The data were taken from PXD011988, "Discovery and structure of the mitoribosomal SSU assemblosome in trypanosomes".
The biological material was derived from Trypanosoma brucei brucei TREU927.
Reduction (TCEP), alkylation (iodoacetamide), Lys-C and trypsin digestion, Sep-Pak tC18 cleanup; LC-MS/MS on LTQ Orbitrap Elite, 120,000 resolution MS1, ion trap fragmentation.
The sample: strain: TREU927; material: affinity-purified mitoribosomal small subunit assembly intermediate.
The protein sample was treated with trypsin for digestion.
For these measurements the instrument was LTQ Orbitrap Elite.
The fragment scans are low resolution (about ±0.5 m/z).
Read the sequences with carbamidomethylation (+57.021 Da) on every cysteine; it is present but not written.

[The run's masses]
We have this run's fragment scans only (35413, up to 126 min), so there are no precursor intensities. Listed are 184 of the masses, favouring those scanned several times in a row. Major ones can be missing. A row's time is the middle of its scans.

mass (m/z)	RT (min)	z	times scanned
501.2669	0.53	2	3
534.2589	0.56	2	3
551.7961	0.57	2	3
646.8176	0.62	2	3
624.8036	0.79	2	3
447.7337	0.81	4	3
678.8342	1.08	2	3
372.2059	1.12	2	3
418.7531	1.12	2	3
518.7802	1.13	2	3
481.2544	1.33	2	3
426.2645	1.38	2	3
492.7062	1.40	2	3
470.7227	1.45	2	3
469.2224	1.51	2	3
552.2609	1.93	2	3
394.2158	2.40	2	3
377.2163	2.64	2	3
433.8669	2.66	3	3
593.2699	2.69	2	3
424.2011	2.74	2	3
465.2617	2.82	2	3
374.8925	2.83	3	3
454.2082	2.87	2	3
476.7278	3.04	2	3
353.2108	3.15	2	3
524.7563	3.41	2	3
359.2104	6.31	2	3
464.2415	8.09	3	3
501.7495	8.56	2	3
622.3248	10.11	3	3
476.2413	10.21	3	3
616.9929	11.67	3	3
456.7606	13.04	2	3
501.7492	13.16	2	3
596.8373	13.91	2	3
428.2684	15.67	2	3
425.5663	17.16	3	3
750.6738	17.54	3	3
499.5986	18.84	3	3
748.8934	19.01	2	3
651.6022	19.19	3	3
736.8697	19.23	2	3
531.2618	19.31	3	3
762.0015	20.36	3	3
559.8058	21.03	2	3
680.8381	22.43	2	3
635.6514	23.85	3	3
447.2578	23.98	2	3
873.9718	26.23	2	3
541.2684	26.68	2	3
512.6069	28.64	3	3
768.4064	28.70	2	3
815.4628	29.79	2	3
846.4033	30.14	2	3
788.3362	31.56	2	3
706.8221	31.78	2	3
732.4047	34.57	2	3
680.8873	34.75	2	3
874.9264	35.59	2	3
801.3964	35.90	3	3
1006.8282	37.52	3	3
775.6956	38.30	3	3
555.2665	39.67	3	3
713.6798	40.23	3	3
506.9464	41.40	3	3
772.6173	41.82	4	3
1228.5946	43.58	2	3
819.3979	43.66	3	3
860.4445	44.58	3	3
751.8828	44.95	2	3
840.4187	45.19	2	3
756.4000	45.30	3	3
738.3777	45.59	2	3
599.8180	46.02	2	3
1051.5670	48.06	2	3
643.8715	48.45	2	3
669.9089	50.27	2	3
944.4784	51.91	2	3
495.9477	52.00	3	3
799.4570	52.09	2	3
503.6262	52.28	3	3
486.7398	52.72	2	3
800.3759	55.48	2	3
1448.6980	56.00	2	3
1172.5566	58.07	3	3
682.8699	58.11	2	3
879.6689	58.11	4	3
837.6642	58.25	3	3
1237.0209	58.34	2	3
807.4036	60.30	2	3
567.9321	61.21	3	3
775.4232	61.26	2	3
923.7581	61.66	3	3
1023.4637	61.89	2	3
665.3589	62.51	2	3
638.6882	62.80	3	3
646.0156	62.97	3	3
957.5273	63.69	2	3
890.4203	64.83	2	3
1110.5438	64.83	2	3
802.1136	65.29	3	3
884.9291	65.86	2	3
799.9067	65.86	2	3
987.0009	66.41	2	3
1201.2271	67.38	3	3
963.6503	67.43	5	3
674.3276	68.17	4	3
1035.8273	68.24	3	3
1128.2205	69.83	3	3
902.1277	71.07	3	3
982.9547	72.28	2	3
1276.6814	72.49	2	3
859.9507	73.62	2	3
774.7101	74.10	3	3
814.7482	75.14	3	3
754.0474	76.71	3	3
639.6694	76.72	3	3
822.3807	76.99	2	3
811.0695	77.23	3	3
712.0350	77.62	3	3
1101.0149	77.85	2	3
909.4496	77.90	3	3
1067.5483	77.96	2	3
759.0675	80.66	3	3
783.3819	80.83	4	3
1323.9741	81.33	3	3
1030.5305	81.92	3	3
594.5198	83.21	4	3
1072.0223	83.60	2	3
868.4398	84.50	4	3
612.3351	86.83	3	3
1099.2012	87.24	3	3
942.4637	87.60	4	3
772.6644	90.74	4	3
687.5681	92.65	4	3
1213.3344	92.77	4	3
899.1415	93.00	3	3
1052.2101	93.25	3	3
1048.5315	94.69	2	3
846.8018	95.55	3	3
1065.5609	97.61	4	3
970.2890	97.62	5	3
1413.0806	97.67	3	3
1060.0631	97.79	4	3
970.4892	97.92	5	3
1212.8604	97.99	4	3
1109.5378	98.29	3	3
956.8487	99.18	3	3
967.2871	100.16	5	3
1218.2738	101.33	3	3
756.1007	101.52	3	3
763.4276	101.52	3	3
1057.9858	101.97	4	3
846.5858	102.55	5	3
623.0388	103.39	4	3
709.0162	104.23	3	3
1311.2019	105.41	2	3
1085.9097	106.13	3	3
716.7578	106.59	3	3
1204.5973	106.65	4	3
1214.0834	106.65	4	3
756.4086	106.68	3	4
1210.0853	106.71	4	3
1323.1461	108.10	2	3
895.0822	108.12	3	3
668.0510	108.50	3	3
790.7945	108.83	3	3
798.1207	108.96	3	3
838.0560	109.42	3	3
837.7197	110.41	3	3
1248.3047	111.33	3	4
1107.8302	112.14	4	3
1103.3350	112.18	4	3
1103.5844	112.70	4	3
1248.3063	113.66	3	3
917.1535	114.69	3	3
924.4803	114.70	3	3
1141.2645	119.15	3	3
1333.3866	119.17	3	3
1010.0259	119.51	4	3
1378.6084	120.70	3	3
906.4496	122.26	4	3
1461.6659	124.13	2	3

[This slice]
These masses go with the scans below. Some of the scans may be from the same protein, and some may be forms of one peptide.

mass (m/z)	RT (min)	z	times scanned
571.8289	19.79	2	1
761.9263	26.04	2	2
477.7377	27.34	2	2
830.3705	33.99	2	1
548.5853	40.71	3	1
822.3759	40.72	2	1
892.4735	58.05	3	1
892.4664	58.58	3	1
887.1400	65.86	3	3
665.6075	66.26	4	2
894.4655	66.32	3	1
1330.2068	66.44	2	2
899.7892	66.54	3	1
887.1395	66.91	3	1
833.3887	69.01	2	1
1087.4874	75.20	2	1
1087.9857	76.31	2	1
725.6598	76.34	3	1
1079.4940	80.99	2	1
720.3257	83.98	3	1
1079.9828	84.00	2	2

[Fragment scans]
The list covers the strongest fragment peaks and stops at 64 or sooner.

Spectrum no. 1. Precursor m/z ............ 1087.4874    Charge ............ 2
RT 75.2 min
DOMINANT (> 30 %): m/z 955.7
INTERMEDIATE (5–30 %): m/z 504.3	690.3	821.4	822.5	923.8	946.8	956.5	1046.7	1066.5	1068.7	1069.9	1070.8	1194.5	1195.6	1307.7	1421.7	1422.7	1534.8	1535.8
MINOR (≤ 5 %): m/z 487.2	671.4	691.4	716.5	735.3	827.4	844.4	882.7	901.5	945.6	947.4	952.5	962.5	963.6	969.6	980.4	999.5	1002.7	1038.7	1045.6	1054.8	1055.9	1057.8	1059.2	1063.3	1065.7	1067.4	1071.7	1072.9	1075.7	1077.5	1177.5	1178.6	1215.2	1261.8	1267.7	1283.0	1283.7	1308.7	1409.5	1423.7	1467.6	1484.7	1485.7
Fragment matches: y15++ = 955.7 | y9 = 1194.5 | y11 = 1421.7 | y8 = 1066.5 | y5 = 690.3 | y4 = 504.3 | y9 M+1 = 1195.6 | y12 = 1534.8 | y11 M+1 = 1422.7 | y10 = 1307.7 | y6 = 821.4 | y12 M+1 = 1535.8 | y5 M+1 = 691.4 | y10 M+1 = 1308.7 | b8-H2O = 962.5 | b8 = 980.4 | y9-NH3 = 1177.5 | b12 = 1484.7 | y8 M+1 = 1067.4 | b6-H2O = 735.3 | b12-NH3 = 1467.6 | y9-NH3 M+1 = 1178.6 | b12 M+1 = 1485.7 | y4-NH3 = 487.2
ID: YTPM(+15.99)MLNIQNMMWWNGK
How sure: low, 50%
Other candidates: YTPMM(+15.99)LNIQNMMWWNGK - low, 45%
Protein: Uncharacterized protein (Tb11.01.3500, Q383B7)

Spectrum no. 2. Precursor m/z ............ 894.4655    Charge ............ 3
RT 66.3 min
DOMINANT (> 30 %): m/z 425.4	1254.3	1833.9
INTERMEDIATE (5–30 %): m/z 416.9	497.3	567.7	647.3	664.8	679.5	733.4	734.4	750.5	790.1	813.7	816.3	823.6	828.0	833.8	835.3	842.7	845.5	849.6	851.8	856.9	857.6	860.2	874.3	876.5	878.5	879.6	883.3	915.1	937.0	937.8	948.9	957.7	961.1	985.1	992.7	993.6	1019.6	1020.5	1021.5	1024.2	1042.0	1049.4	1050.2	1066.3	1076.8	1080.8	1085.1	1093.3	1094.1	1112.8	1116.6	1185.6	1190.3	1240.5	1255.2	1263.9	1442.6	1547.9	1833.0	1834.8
Fragment matches: -
ID: unknown

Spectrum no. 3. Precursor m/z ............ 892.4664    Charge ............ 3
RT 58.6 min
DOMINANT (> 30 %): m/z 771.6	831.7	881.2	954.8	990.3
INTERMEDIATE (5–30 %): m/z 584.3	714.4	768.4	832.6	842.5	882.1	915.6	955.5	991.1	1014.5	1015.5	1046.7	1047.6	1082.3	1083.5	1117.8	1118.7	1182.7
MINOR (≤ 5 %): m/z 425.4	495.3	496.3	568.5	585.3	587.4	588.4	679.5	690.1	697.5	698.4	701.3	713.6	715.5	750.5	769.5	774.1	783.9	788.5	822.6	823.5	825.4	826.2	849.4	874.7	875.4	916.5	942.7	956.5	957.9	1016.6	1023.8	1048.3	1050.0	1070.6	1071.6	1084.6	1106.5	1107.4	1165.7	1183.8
Fragment matches: y15++ = 831.7 | y18++ = 990.3 | b15++ = 771.6 | y17++ = 954.8 | y16++ = 881.2 | b10 = 1014.5 | y19++ = 1046.7 | y20++ = 1082.3 | y21++ = 1117.8 | b10 M+1 = 1015.5 | b9 = 915.6 | b6 = 584.3 | b8 = 768.4 | y7 = 849.4 | b8 M+1 = 769.5 | b6 M+1 = 585.3 | b9 M+1 = 916.5
ID: EALQAALAM(+15.99)VPPGFEVADVPRPPQR
How sure: high, 90%
Other candidates: nothing close
Protein: Uncharacterized protein (Tb11.01.3500, Q383B7)

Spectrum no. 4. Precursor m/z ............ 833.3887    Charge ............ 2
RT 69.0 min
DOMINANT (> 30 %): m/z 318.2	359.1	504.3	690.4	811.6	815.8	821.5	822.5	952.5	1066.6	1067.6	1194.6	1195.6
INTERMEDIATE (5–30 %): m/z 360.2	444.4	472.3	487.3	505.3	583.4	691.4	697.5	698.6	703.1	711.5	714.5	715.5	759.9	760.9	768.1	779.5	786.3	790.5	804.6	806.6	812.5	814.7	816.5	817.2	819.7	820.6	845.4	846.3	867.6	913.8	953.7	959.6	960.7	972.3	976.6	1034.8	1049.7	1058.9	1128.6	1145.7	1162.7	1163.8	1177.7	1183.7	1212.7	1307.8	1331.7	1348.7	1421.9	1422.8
Fragment matches: y5 = 690.4 | y9 = 1194.6 | y6 = 821.5 | y4 = 504.3 | y8 = 1066.6 | y9 M+1 = 1195.6 | b3 = 359.1 | y8 M+1 = 1067.6 | y6 M+1 = 822.5 | y7 = 952.5 | y3 = 318.2 | b8 = 976.6 | y11++ = 711.5 | y5 M+1 = 691.4 | b9 = 1162.7 | b8-NH3 = 959.6 | y10 = 1307.8 | a4 = 444.4 | b4 = 472.3 | b6 = 714.5 | b10 = 1348.7 | y12++ = 768.1 | y11 = 1421.9 | y4-NH3 = 487.3 | y11 M+1 = 1422.8 | b10-NH3 = 1331.7 | b5-NH3 = 583.4 | y4 M+1 = 505.3 | b7 = 845.4 | b6-NH3 = 697.5 | b9 M+1 = 1163.8 | b3 M+1 = 360.2 | b8-NH3 M+1 = 960.7
ID: MLNIQNMMWWNGK
How sure: very high, 99%
Other candidates: nothing close
Protein: Uncharacterized protein (Tb11.01.3500, Q383B7)

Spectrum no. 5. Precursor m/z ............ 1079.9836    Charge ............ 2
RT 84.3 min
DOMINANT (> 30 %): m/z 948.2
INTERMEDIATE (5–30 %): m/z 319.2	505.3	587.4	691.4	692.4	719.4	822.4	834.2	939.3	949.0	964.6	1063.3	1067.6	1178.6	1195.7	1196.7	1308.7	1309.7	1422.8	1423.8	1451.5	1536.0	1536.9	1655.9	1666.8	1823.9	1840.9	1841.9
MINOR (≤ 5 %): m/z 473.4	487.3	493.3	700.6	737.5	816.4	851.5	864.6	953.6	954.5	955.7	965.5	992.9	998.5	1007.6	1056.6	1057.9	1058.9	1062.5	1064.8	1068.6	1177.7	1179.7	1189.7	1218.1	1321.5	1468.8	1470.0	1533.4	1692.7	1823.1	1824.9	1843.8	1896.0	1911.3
Fragment matches: y15++ = 948.2 | y5 = 691.4 | y8 = 1067.6 | y11 = 1422.8 | y9 = 1195.7 | y11 M+1 = 1423.8 | y4 = 505.3 | y9-NH3 = 1178.6 | y9 M+1 = 1196.7 | y3 = 319.2 | y6 = 822.4 | b14 M+1 = 1841.9 | b6-H2O = 719.4 | a11 = 1309.7 | y13++ = 834.2 | y10 = 1308.7 | y13 = 1666.8 | b8 = 964.6 | b14 = 1840.9 | y12 = 1536.0 | y12 M+1 = 1536.9 | y5 M+1 = 692.4 | b14-NH3 = 1823.9 | b14-NH3 M+1 = 1824.9 | y7 = 953.6 | y4-H2O = 487.3 | y9-NH3 M+1 = 1179.7 | y9-H2O = 1177.7 | b12 = 1468.8 | b10-NH3 = 1189.7 | b12 M+1 = 1470.0 | b6 = 737.5 | y8 M+1 = 1068.6 | b8 M+1 = 965.5 | y7 M+1 = 954.5 | b7 = 851.5 | b4 = 493.3
ID: YTPMMLNIQNMMWWN(+0.98)GK
How sure: high, 95%
Other candidates: nothing close
Protein: Uncharacterized protein (Tb11.01.3500, Q383B7)

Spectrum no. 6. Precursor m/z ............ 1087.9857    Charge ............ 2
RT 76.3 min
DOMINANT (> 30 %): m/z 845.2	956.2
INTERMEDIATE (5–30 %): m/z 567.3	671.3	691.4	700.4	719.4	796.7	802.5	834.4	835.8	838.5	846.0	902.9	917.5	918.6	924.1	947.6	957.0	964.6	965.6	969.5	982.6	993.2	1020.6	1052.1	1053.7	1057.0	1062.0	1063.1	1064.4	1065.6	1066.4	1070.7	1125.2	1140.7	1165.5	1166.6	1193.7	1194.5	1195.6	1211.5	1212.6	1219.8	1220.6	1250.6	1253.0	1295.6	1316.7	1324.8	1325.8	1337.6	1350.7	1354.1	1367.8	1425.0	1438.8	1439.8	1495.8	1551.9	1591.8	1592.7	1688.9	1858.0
Compared with scan 5, this peptide measures about 16.00 Da heavier. Shared peaks include scan 5's b8 and y5. Shifted by that mass: scan 5's y6 to 838.5, y7 to 969.5, y9 to 1211.5, y10 to 1324.8, y11 to 1438.8.
Fragment matches: y15++ = 956.2 | y9 = 1211.5 | b8-NH3 = 947.6 | y11 = 1438.8 | y9 M+1 = 1212.6 | y10 = 1324.8 | y6 = 838.5 | y9-NH3 = 1194.5 | y7 = 969.5 | y11 M+1 = 1439.8 | y5 = 691.4 | b11 = 1337.6 | b8 = 964.6 | b7-NH3 = 834.4 | b6-H2O = 719.4 | y9-H2O = 1193.7 | y10 M+1 = 1325.8 | y12 = 1551.9
ID: YTPMMLNIQNMM(+15.99)WWN(+0.98)GK
How sure: high, 90%
Other candidates: nothing close
Protein: Uncharacterized protein (Tb11.01.3500, Q383B7)

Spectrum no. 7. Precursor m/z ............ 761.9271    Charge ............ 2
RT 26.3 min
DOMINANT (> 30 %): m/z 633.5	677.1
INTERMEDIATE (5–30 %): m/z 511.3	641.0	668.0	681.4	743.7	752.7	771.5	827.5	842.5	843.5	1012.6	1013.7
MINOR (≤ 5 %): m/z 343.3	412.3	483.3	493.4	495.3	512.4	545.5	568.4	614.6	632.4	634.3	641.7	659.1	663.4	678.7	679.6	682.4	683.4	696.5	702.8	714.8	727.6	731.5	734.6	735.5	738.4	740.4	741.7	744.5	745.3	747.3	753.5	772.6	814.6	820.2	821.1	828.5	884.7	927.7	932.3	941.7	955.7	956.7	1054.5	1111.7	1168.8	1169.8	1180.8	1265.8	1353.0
Fragment matches: y13++ = 633.5 | y14++ = 677.1 | y10 = 1012.6 | y8 = 842.5 | y7 = 771.5 | b8 = 681.4 | b6 = 511.3 | y14-H2O++ = 668.0 | y10 M+1 = 1013.7 | y8 M+1 = 843.5 | y9 = 955.7 | b9-H2O = 734.6 | y13 = 1265.8 | y3 = 343.3 | y7 M+1 = 772.6 | b6-H2O = 493.4 | b8-H2O = 663.4 | b8 M+1 = 682.4 | y11 = 1111.7 | b6 M+1 = 512.4 | y9 M+1 = 956.7
ID: AVSPGVGIAPETTPVK
How sure: very high, 99%
Other candidates: nothing close
Protein: Uncharacterized protein (Tb11.01.3500, Q383B7)

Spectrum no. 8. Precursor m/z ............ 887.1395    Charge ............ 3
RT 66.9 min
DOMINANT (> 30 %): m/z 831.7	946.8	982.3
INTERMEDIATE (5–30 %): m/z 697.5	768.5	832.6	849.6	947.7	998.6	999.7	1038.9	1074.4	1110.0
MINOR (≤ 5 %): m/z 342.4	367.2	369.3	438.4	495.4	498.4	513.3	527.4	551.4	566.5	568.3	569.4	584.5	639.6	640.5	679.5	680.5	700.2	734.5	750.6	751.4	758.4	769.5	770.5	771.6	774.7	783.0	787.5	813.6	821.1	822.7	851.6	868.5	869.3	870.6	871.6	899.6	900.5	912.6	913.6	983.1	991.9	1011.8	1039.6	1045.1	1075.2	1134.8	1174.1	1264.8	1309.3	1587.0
Relative to scan 3, the neutral mass is about 15.98 Da lighter. Shared peaks include that scan's b8, y7 and y15++. Moved by the same mass, divided by the ion's charge: that scan's b9 to 899.6, b10 to 998.6, y17++ to 946.8, y18++ to 982.3, y19++ to 1038.9.
Fragment matches: y15++ = 831.7 | y18++ = 982.3 | y17++ = 946.8 | b10 = 998.6 | y19++ = 1038.9 | y20++ = 1074.4 | b10 M+1 = 999.7 | y7 = 849.6 | b8 = 768.5 | y21++ = 1110.0 | b7 = 697.5 | y15-H2O++ = 822.7 | b8 M+1 = 769.5 | y6 = 750.6 | b6-H2O = 566.5 | b9 = 899.6 | b5-H2O = 495.4 | y6 M+1 = 751.4
ID: EALQAALAMVPPGFEVADVPRPPQR
How sure: very high, 99%
Other candidates: nothing close
Protein: Uncharacterized protein (Tb11.01.3500, Q383B7)

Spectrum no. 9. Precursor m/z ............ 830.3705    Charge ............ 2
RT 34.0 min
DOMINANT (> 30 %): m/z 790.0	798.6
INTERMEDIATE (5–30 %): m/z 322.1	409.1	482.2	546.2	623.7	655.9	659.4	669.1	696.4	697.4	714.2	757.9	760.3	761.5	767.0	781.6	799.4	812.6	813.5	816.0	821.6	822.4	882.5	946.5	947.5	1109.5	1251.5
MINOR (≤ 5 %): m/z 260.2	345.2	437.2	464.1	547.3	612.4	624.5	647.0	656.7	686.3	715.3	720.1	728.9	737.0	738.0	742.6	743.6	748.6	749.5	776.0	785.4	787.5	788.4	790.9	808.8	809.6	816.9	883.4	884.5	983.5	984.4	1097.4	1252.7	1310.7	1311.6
Fragment matches: y10++ = 655.9 | p-H2O++ = 821.6 | y6 = 760.3 | y7 = 946.5 | y4 = 546.2 | y5 = 659.4 | y7 M+1 = 947.5 | b9 = 1251.5 | y8 = 1109.5 | y6 M+1 = 761.5 | b5 = 714.2 | b9 M+1 = 1252.7 | y4 M+1 = 547.3 | y9++ = 612.4 | b3 = 437.2 | b5 M+1 = 715.3 | b7-H2O = 983.5 | a5 = 686.3 | b8-NH3 = 1097.4
ID: WYSNYWTLHSM(+15.99)R
How sure: very high, 99%
Other candidates: nothing close
Protein: Uncharacterized protein (Tb11.01.3500, Q383B7)

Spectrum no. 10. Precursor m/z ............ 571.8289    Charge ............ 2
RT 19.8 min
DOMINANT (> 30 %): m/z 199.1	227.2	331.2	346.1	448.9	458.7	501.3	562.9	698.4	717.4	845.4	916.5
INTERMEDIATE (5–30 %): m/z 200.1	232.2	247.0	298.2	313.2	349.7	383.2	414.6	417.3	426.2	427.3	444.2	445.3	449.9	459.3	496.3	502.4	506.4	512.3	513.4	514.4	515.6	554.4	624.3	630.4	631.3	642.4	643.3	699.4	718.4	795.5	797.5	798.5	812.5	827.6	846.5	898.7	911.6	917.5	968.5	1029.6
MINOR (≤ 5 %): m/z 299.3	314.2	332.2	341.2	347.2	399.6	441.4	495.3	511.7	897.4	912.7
Fragment matches: y9 = 916.5 | y7 = 717.4 | b2 = 227.2 | y5 = 501.3 | y3 = 331.2 | p-H2O++ = 562.9 | a2 = 199.1 | y8 = 845.4 | y9++ = 458.7 | y9 M+1 = 917.5 | y2 = 232.2 | b4 = 426.2 | y6 = 630.4 | y10++ = 515.6 | y7 M+1 = 718.4 | b3 = 298.2 | b6 = 642.4 | b8 = 812.5 | b5 = 513.4 | y8 M+1 = 846.5 | y4 = 444.2 | y6 M+1 = 631.3 | y3-H2O = 313.2 | b9 = 911.6 | b8-NH3 = 795.5 | b5-NH3 = 496.3 | y8-H2O = 827.6 | b6-H2O = 624.3 | b6 M+1 = 643.3 | b10 = 968.5 | y5 M+1 = 502.4 | y10 = 1029.6 | b5-H2O = 495.3 | b9 M+1 = 912.7
ID: ILAQSEGIVGR
How sure: very high, 99%
Other candidates: nothing close
Protein: Uncharacterized protein (Tb11.01.3500, Q383B7)

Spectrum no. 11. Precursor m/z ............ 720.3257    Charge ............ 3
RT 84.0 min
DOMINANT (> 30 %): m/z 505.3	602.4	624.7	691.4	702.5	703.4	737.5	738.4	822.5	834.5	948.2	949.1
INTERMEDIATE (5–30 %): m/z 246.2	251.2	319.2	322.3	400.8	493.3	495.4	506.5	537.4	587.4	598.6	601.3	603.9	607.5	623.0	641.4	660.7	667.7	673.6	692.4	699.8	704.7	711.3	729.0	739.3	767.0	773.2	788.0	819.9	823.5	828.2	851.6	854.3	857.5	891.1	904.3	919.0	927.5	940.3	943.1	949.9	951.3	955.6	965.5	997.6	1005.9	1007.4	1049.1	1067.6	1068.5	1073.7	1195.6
Same neutral mass as scan 5, in a different charge state and at about the same time. The peaks in common include scan 5's b7, y3, y4, y5, y6, y8, y9 and y15++.
Fragment matches: b6 = 737.5 | y6 = 822.5 | y4 = 505.3 | y5 = 691.4 | b6 M+1 = 738.4 | y15++ = 948.2 | y8 = 1067.6 | y9++ = 598.6 | y5 M+1 = 692.4 | y3 = 319.2 | b13++ = 828.2 | y9 = 1195.6 | y6 M+1 = 823.5 | b4 = 493.3 | y4 M+1 = 506.5 | y8 M+1 = 1068.5 | b10++ = 603.9 | b7 = 851.6
ID: YTPMMLNIQNMMWWN(+0.98)GK
How sure: high, 95%
Other candidates: nothing close
Protein: Uncharacterized protein (Tb11.01.3500, Q383B7)

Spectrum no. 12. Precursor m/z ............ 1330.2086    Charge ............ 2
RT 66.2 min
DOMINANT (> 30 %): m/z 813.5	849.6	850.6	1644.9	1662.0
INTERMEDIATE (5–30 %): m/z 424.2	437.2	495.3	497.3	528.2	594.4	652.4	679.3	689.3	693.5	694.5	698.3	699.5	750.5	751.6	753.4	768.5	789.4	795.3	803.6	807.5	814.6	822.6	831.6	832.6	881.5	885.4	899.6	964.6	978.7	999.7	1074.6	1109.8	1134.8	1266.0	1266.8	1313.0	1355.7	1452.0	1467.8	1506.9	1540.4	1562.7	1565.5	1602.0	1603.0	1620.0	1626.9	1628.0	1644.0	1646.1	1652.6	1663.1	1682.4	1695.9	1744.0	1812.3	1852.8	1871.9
The same neutral mass as scan 8, at another charge. Shared peaks include that scan's b8, b9, y7 and y21++.
Fragment matches: y7 = 849.6 | y15 = 1662.0 | y7 M+1 = 850.6 | y15-NH3 = 1644.9 | y15-NH3 M+1 = 1646.1 | y7-NH3 = 832.6 | y6 or b8-H2O = 750.5 | y15 M+1 = 1663.1 | y15++ or y7-H2O = 831.6 | y4 = 497.3 | b5-H2O = 495.3 | y24++ = 1266.0 | b7-H2O = 679.3 | y15-H2O = 1644.0 | y13 = 1467.8 | b9-H2O = 881.5 | y21++ = 1109.8 | y16-NH3 = 1744.0 | b9 = 899.6 | b17 = 1695.9 | y10 = 1134.8 | b4-H2O = 424.2 | b8 = 768.5 | y15-H2O++ = 822.6 | y8 = 964.6
ID: EALQAALAMVPPGFEVADVPRPPQR
How sure: high, 90%
Other candidates: nothing close
Protein: Uncharacterized protein (Tb11.01.3500, Q383B7)

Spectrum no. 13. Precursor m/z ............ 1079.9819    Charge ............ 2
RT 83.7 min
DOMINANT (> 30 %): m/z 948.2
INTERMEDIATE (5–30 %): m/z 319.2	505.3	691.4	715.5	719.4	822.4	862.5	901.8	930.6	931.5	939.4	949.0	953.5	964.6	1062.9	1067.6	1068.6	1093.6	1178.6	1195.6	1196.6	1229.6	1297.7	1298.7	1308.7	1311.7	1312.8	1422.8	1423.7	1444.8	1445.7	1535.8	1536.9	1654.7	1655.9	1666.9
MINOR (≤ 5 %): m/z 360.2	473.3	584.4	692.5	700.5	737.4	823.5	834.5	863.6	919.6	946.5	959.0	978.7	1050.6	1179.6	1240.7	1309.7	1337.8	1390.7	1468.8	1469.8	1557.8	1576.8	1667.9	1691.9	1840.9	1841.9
The same precursor as scan 5. The peaks in common include scan 5's y7, y8, y9, y10, y11, y12, y13 and y15++.
Fragment matches: y15++ = 948.2 | y5 = 691.4 | y9 = 1195.6 | y11 = 1422.8 | y8 = 1067.6 | y11 M+1 = 1423.7 | y9-NH3 = 1178.6 | y4 = 505.3 | y12 = 1535.8 | y10 = 1308.7 | y6 = 822.4 | y12 M+1 = 1536.9 | y3 = 319.2 | b8 = 964.6 | b6-H2O = 719.4 | y9 M+1 = 1196.6 | y8 M+1 = 1068.6 | y13 = 1666.9 | y7 = 953.5 | b13 M+1 = 1655.9 | b13 = 1654.7 | b14 = 1840.9 | b7-NH3 = 834.5 | b14 M+1 = 1841.9 | b12 = 1468.8 | y5 M+1 = 692.5 | b11 = 1337.8 | y13 M+1 = 1667.9 | b8-H2O = 946.5 | y9-NH3 M+1 = 1179.6 | b6 = 737.4 | b12 M+1 = 1469.8 | y8-NH3 = 1050.6
ID: YTPMMLNIQNMMWWN(+0.98)GK
How sure: high, 95%
Other candidates: nothing close
Protein: Uncharacterized protein (Tb11.01.3500, Q383B7)

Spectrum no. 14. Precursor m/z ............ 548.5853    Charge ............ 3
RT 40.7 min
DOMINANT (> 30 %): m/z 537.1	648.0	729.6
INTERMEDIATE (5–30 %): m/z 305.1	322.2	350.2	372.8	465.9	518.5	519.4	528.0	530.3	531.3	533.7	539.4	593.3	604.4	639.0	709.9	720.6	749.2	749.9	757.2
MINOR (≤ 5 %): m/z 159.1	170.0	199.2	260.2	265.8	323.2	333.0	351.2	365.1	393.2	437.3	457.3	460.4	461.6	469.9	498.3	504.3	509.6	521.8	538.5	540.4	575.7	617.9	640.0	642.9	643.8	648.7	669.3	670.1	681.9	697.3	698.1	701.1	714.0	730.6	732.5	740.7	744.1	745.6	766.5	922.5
Against scan 9, this peptide measures about 15.99 Da lighter. Shifted by that mass, divided by the ion's charge: scan 9's y4 to 530.3, y9++ to 604.4, y10++ to 648.0.
Fragment matches: y10++ = 648.0 | y11++ = 729.6 | a2 or y5++ = 322.2 | b2 = 350.2 | y7++ = 465.9 | y6++ = 372.8 | y4 = 530.3 | y9++ = 604.4 | b5-NH3 = 697.3 | y3 = 393.2 | b2 M+1 = 351.2 | b5-NH3 M+1 = 698.1
ID: WYSNYWTLHSMR
How sure: very high, 99%
Other candidates: nothing close
Protein: Uncharacterized protein (Tb11.01.3500, Q383B7)

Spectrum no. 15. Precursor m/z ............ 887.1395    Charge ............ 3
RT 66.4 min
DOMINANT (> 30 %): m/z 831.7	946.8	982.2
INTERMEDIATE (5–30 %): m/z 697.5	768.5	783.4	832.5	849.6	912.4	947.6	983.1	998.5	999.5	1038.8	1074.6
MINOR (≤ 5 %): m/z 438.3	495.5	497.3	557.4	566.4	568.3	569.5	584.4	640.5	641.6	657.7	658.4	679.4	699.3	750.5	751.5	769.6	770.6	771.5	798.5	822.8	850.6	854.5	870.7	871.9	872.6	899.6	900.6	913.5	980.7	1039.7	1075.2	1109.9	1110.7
The same precursor as scan 8. The peaks in common include that scan's b10, y7, y15++, y17++, y18++, y19++, y20++ and y21++.
Fragment matches: y15++ = 831.7 | y17++ = 946.8 | y18++ = 982.2 | b10 = 998.5 | y19++ = 1038.8 | y7 = 849.6 | b8 = 768.5 | b10 M+1 = 999.5 | y20++ = 1074.6 | b7 = 697.5 | y7 M+1 = 850.6 | y21++ = 1109.9 | b8 M+1 = 769.6 | b9 = 899.6 | b9 M+1 = 900.6
ID: EALQAALAMVPPGFEVADVPRPPQR
How sure: high, 90%
Other candidates: nothing close
Protein: Uncharacterized protein (Tb11.01.3500, Q383B7)

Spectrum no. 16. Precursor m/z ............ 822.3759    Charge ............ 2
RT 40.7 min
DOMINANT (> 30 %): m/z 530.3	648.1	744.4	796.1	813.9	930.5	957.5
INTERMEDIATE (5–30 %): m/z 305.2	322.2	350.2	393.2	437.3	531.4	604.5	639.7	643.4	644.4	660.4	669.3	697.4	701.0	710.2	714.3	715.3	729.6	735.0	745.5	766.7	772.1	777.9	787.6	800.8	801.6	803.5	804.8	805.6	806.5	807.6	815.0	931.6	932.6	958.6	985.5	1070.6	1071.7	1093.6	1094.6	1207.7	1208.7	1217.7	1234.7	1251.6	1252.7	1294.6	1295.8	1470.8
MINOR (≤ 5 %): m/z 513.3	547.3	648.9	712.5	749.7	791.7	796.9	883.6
Same neutral mass as scan 14, in a different charge state and at about the same time. The peaks in common include that scan's b2, y3, y4, y9++, y10++ and y11++.
Fragment matches: y10++ = 648.1 | y7 = 930.5 | y4 = 530.3 | y6 = 744.4 | y5 = 643.4 | y3 = 393.2 | y10 = 1294.6 | y7 M+1 = 931.6 | y11++ = 729.6 | y10 M+1 = 1295.8 | y8 = 1093.6 | y6 M+1 = 745.5 | b9 = 1251.6 | a2 = 322.2 | y5 M+1 = 644.4 | b5 = 714.3 | y8 M+1 = 1094.6 | y4 M+1 = 531.4 | b9 M+1 = 1252.7 | y9 = 1207.7 | b2 = 350.2 | y9++ = 604.5 | b9-NH3 = 1234.7 | y9 M+1 = 1208.7 | b5-NH3 = 697.4 | b3 = 437.3 | y4-NH3 = 513.3 | y8++ = 547.3
ID: WYSNYWTLHSMR
How sure: very high, 99%
Other candidates: nothing close
Protein: Uncharacterized protein (Tb11.01.3500, Q383B7)

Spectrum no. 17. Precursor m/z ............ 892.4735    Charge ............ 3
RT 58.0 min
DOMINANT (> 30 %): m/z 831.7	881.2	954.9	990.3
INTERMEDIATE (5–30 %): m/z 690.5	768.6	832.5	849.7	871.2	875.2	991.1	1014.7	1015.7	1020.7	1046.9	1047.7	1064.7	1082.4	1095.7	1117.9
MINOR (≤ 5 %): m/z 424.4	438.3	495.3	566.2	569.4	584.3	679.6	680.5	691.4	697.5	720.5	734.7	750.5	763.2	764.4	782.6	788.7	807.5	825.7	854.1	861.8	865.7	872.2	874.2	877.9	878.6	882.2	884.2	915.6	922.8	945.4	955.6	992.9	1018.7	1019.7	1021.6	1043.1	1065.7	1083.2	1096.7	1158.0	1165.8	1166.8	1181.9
Same precursor as scan 3. Shared peaks include that scan's b10, y15++, y16++, y17++, y18++, y19++, y20++ and y21++.
Fragment matches: y15++ = 831.7 | y18++ = 990.3 | y17++ = 954.9 | y16++ = 881.2 | y19++ = 1046.9 | b10 = 1014.7 | y20++ = 1082.4 | y21++ = 1117.9 | b10 M+1 = 1015.7 | b8 = 768.6 | b9 = 915.6 | y13++ = 734.7 | b7-H2O = 679.6 | b5-H2O = 495.3 | b6 = 584.3 | y22++ = 1181.9 | b4-H2O = 424.4
ID: EALQAALAM(+15.99)VPPGFEVADVPRPPQR
How sure: very high, 99%
Other candidates: nothing close
Protein: Uncharacterized protein (Tb11.01.3500, Q383B7)

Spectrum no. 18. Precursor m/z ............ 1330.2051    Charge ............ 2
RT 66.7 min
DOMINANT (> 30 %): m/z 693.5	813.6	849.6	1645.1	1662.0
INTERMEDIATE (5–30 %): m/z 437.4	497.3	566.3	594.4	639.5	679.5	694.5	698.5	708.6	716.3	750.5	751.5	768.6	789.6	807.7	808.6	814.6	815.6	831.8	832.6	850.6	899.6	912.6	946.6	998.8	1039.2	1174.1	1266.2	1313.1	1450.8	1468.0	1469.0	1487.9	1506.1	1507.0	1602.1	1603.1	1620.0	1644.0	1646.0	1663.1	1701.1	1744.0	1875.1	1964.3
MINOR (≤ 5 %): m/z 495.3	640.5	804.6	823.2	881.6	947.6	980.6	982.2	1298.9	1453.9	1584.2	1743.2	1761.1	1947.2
Same neutral mass as scan 8, in a different charge state and at about the same time. The peaks in common include scan 8's b8, b9, b10, y7, y15++ and y18++.
Fragment matches: y7 = 849.6 | y15 = 1662.0 | y7 M+1 = 850.6 | y15++ = 831.8 | y24++ = 1266.2 | y6 or b8-H2O = 750.5 | y15 M+1 = 1663.1 | y13 M+1 = 1469.0 | b9 = 899.6 | y13 = 1468.0 | b10 = 998.8 | y13-NH3 = 1450.8 | b8 = 768.6 | y4 = 497.3 | y15-H2O = 1644.0 | b7-H2O = 679.5 | b6-H2O = 566.3 | y16-NH3 = 1744.0 | y17-NH3 = 1875.1 | b9-H2O = 881.6 | b5-H2O = 495.3 | y18++ = 982.2 | y16-H2O = 1743.2 | y16 = 1761.1 | b10-H2O = 980.6
ID: EALQAALAMVPPGFEVADVPRPPQR
How sure: high, 90%
Other candidates: nothing close
Protein: Uncharacterized protein (Tb11.01.3500, Q383B7)

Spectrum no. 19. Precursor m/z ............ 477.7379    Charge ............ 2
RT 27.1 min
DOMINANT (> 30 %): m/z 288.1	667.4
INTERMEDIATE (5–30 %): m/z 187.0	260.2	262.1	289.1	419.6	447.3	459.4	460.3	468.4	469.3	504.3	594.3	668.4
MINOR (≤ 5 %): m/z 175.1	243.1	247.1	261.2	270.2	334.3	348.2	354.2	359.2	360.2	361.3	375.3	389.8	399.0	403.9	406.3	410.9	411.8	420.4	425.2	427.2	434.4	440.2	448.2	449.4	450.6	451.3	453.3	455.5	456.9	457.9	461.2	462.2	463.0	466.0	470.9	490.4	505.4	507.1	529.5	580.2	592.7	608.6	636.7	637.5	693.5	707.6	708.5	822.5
Fragment matches: y5 = 667.4 | b2 = 288.1 | a2 = 260.2 | y4 = 504.3 | y5 M+1 = 668.4 | y2 = 262.1 | y3 = 375.3 | b4 = 580.2 | b3 = 451.3 | y1 = 175.1 | y4 M+1 = 505.4
ID: TWYEISR
How sure: very high, 99%
Other candidates: nothing close
Protein: Uncharacterized protein (Tb11.01.3500, Q383B7)

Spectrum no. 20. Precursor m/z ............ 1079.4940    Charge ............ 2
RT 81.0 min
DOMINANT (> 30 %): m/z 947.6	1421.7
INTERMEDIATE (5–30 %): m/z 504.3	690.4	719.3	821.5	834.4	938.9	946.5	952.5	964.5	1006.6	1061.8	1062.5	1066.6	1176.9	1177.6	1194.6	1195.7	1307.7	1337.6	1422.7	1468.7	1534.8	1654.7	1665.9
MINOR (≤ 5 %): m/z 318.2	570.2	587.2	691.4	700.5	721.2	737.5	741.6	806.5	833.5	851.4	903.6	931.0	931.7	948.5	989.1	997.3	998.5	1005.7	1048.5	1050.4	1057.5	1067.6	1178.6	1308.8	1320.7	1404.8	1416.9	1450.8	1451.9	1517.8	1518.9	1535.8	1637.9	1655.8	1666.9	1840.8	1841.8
Compared with scan 13, the neutral mass is about 0.98 Da lighter. The peaks in common include scan 13's b6, b8, b11, b12, b13 and b14.
Fragment matches: y15++ = 947.6 | y11 = 1421.7 | y9 = 1194.6 | y5 = 690.4 | y8 = 1066.6 | y12 = 1534.8 | y6 = 821.5 | y4 = 504.3 | y10 = 1307.7 | y11 M+1 = 1422.7 | y9-NH3 = 1177.6 | b12 = 1468.7 | b8-H2O = 946.5 | y7 = 952.5 | b7-NH3 = 834.4 | b13 = 1654.7 | b6-H2O = 719.3 | b8 = 964.5 | y9 M+1 = 1195.7 | b11 = 1337.6 | y13 = 1665.9 | y12-NH3 = 1517.8 | b6 = 737.5 | y12 M+1 = 1535.8 | b13 M+1 = 1655.8 | y8 M+1 = 1067.6 | y3 = 318.2 | b14 = 1840.8 | b14 M+1 = 1841.8 | b12-H2O = 1450.8 | y8-H2O = 1048.5 | y9-NH3 M+1 = 1178.6 | b13-NH3 = 1637.9 | y5 M+1 = 691.4 | y11-NH3 = 1404.8 | y12-NH3 M+1 = 1518.9 | y10 M+1 = 1308.8 | y13 M+1 = 1666.9 | b11-NH3 = 1320.7 | b7 = 851.4
ID: YTPMMLNIQNMMWWNGK
How sure: very high, 99%
Other candidates: nothing close
Protein: Uncharacterized protein (Tb11.01.3500, Q383B7)

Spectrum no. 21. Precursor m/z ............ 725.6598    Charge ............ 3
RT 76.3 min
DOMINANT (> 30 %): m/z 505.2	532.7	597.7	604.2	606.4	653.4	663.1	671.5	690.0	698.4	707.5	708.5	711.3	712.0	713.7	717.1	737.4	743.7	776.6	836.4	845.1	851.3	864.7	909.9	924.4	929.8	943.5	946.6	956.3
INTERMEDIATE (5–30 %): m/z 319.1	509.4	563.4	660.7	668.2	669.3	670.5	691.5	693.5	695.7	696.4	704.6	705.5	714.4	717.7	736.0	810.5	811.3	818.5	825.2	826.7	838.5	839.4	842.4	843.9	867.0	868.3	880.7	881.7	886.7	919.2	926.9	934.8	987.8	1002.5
Fragment matches: -
ID: none found

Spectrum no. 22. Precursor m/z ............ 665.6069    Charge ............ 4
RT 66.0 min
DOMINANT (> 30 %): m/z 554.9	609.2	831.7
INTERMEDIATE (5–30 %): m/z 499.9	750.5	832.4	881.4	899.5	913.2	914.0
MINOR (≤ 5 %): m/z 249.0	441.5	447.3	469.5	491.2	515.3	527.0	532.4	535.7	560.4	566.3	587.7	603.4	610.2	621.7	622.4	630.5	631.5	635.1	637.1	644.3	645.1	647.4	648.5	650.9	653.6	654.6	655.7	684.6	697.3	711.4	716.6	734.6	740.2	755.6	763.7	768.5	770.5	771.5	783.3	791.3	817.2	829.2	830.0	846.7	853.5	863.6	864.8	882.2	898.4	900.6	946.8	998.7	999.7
The same neutral mass as scan 8, at another charge. Recurring here: scan 8's b8, b9, b10 and y15++.
Fragment matches: y15++ = 831.7 | y15+++ = 554.9 | y7-NH3 = 832.4 | b9 = 899.5 | b10++ = 499.9 | y16++ = 881.4 | b10 = 998.7 | y5 = 653.6 | b8 = 768.5 | b9 M+1 = 900.6 | b10 M+1 = 999.7 | b15++ = 763.7 | b6-H2O = 566.3 | y5 M+1 = 654.6
ID: EALQAALAMVPPGFEVADVPRPPQR
How sure: high, 90%
Other candidates: nothing close
Protein: Uncharacterized protein (Tb11.01.3500, Q383B7)

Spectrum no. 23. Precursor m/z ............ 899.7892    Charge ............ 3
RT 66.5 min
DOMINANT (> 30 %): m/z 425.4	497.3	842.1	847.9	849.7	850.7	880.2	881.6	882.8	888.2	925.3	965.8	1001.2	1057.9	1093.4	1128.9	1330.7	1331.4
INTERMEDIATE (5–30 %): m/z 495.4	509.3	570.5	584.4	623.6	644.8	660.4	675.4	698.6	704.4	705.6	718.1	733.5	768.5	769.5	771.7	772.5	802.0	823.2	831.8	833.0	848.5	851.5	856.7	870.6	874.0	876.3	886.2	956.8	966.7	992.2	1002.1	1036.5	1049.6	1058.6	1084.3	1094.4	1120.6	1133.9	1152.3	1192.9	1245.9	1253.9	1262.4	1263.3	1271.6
Fragment matches: -
ID: unassigned

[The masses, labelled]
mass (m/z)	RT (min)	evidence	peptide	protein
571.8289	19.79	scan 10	ILAQSEGIVGR	Uncharacterized protein (Q383B7)
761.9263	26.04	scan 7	AVSPGVGIAPETTPVK	Uncharacterized protein (Q383B7)
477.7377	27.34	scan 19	TWYEISR	Uncharacterized protein (Q383B7)
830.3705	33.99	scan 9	WYSNYWTLHSM(+15.99)R	Uncharacterized protein (Q383B7)
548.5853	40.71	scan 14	WYSNYWTLHSMR	Uncharacterized protein (Q383B7)
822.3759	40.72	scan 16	WYSNYWTLHSMR	Uncharacterized protein (Q383B7)
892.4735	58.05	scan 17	EALQAALAM(+15.99)VPPGFEVADVPRPPQR	Uncharacterized protein (Q383B7)
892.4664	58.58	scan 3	EALQAALAM(+15.99)VPPGFEVADVPRPPQR	Uncharacterized protein (Q383B7)
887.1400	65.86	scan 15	EALQAALAMVPPGFEVADVPRPPQR	Uncharacterized protein (Q383B7)
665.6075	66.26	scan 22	EALQAALAMVPPGFEVADVPRPPQR	Uncharacterized protein (Q383B7)
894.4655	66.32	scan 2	unlabelled	-
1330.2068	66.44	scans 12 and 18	EALQAALAMVPPGFEVADVPRPPQR	Uncharacterized protein (Q383B7)
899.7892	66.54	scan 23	unlabelled	-
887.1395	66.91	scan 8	EALQAALAMVPPGFEVADVPRPPQR	Uncharacterized protein (Q383B7)
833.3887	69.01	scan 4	MLNIQNMMWWNGK	Uncharacterized protein (Q383B7)
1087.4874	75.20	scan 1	YTPM(+15.99)MLNIQNMMWWNGK (site uncertain)	Uncharacterized protein (Q383B7)
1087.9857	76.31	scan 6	YTPMMLNIQNMM(+15.99)WWN(+0.98)GK	Uncharacterized protein (Q383B7)
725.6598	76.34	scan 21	unlabelled	-
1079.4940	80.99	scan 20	YTPMMLNIQNMMWWNGK	Uncharacterized protein (Q383B7)
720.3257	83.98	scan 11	YTPMMLNIQNMMWWN(+0.98)GK	Uncharacterized protein (Q383B7)
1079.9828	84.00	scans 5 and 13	YTPMMLNIQNMMWWN(+0.98)GK	Uncharacterized protein (Q383B7)

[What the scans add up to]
- Scans 1, 3, 4, 5, 6, 7, 8, 9, 10, 11, 12, 13, 14, 15, 16, 17, 18, 19, 20 and 22: 7 peptides of Uncharacterized protein (Tb11.01.3500, Q383B7). These scans cover residues 10-42, 54-60 and 79-126 of its 242 residues.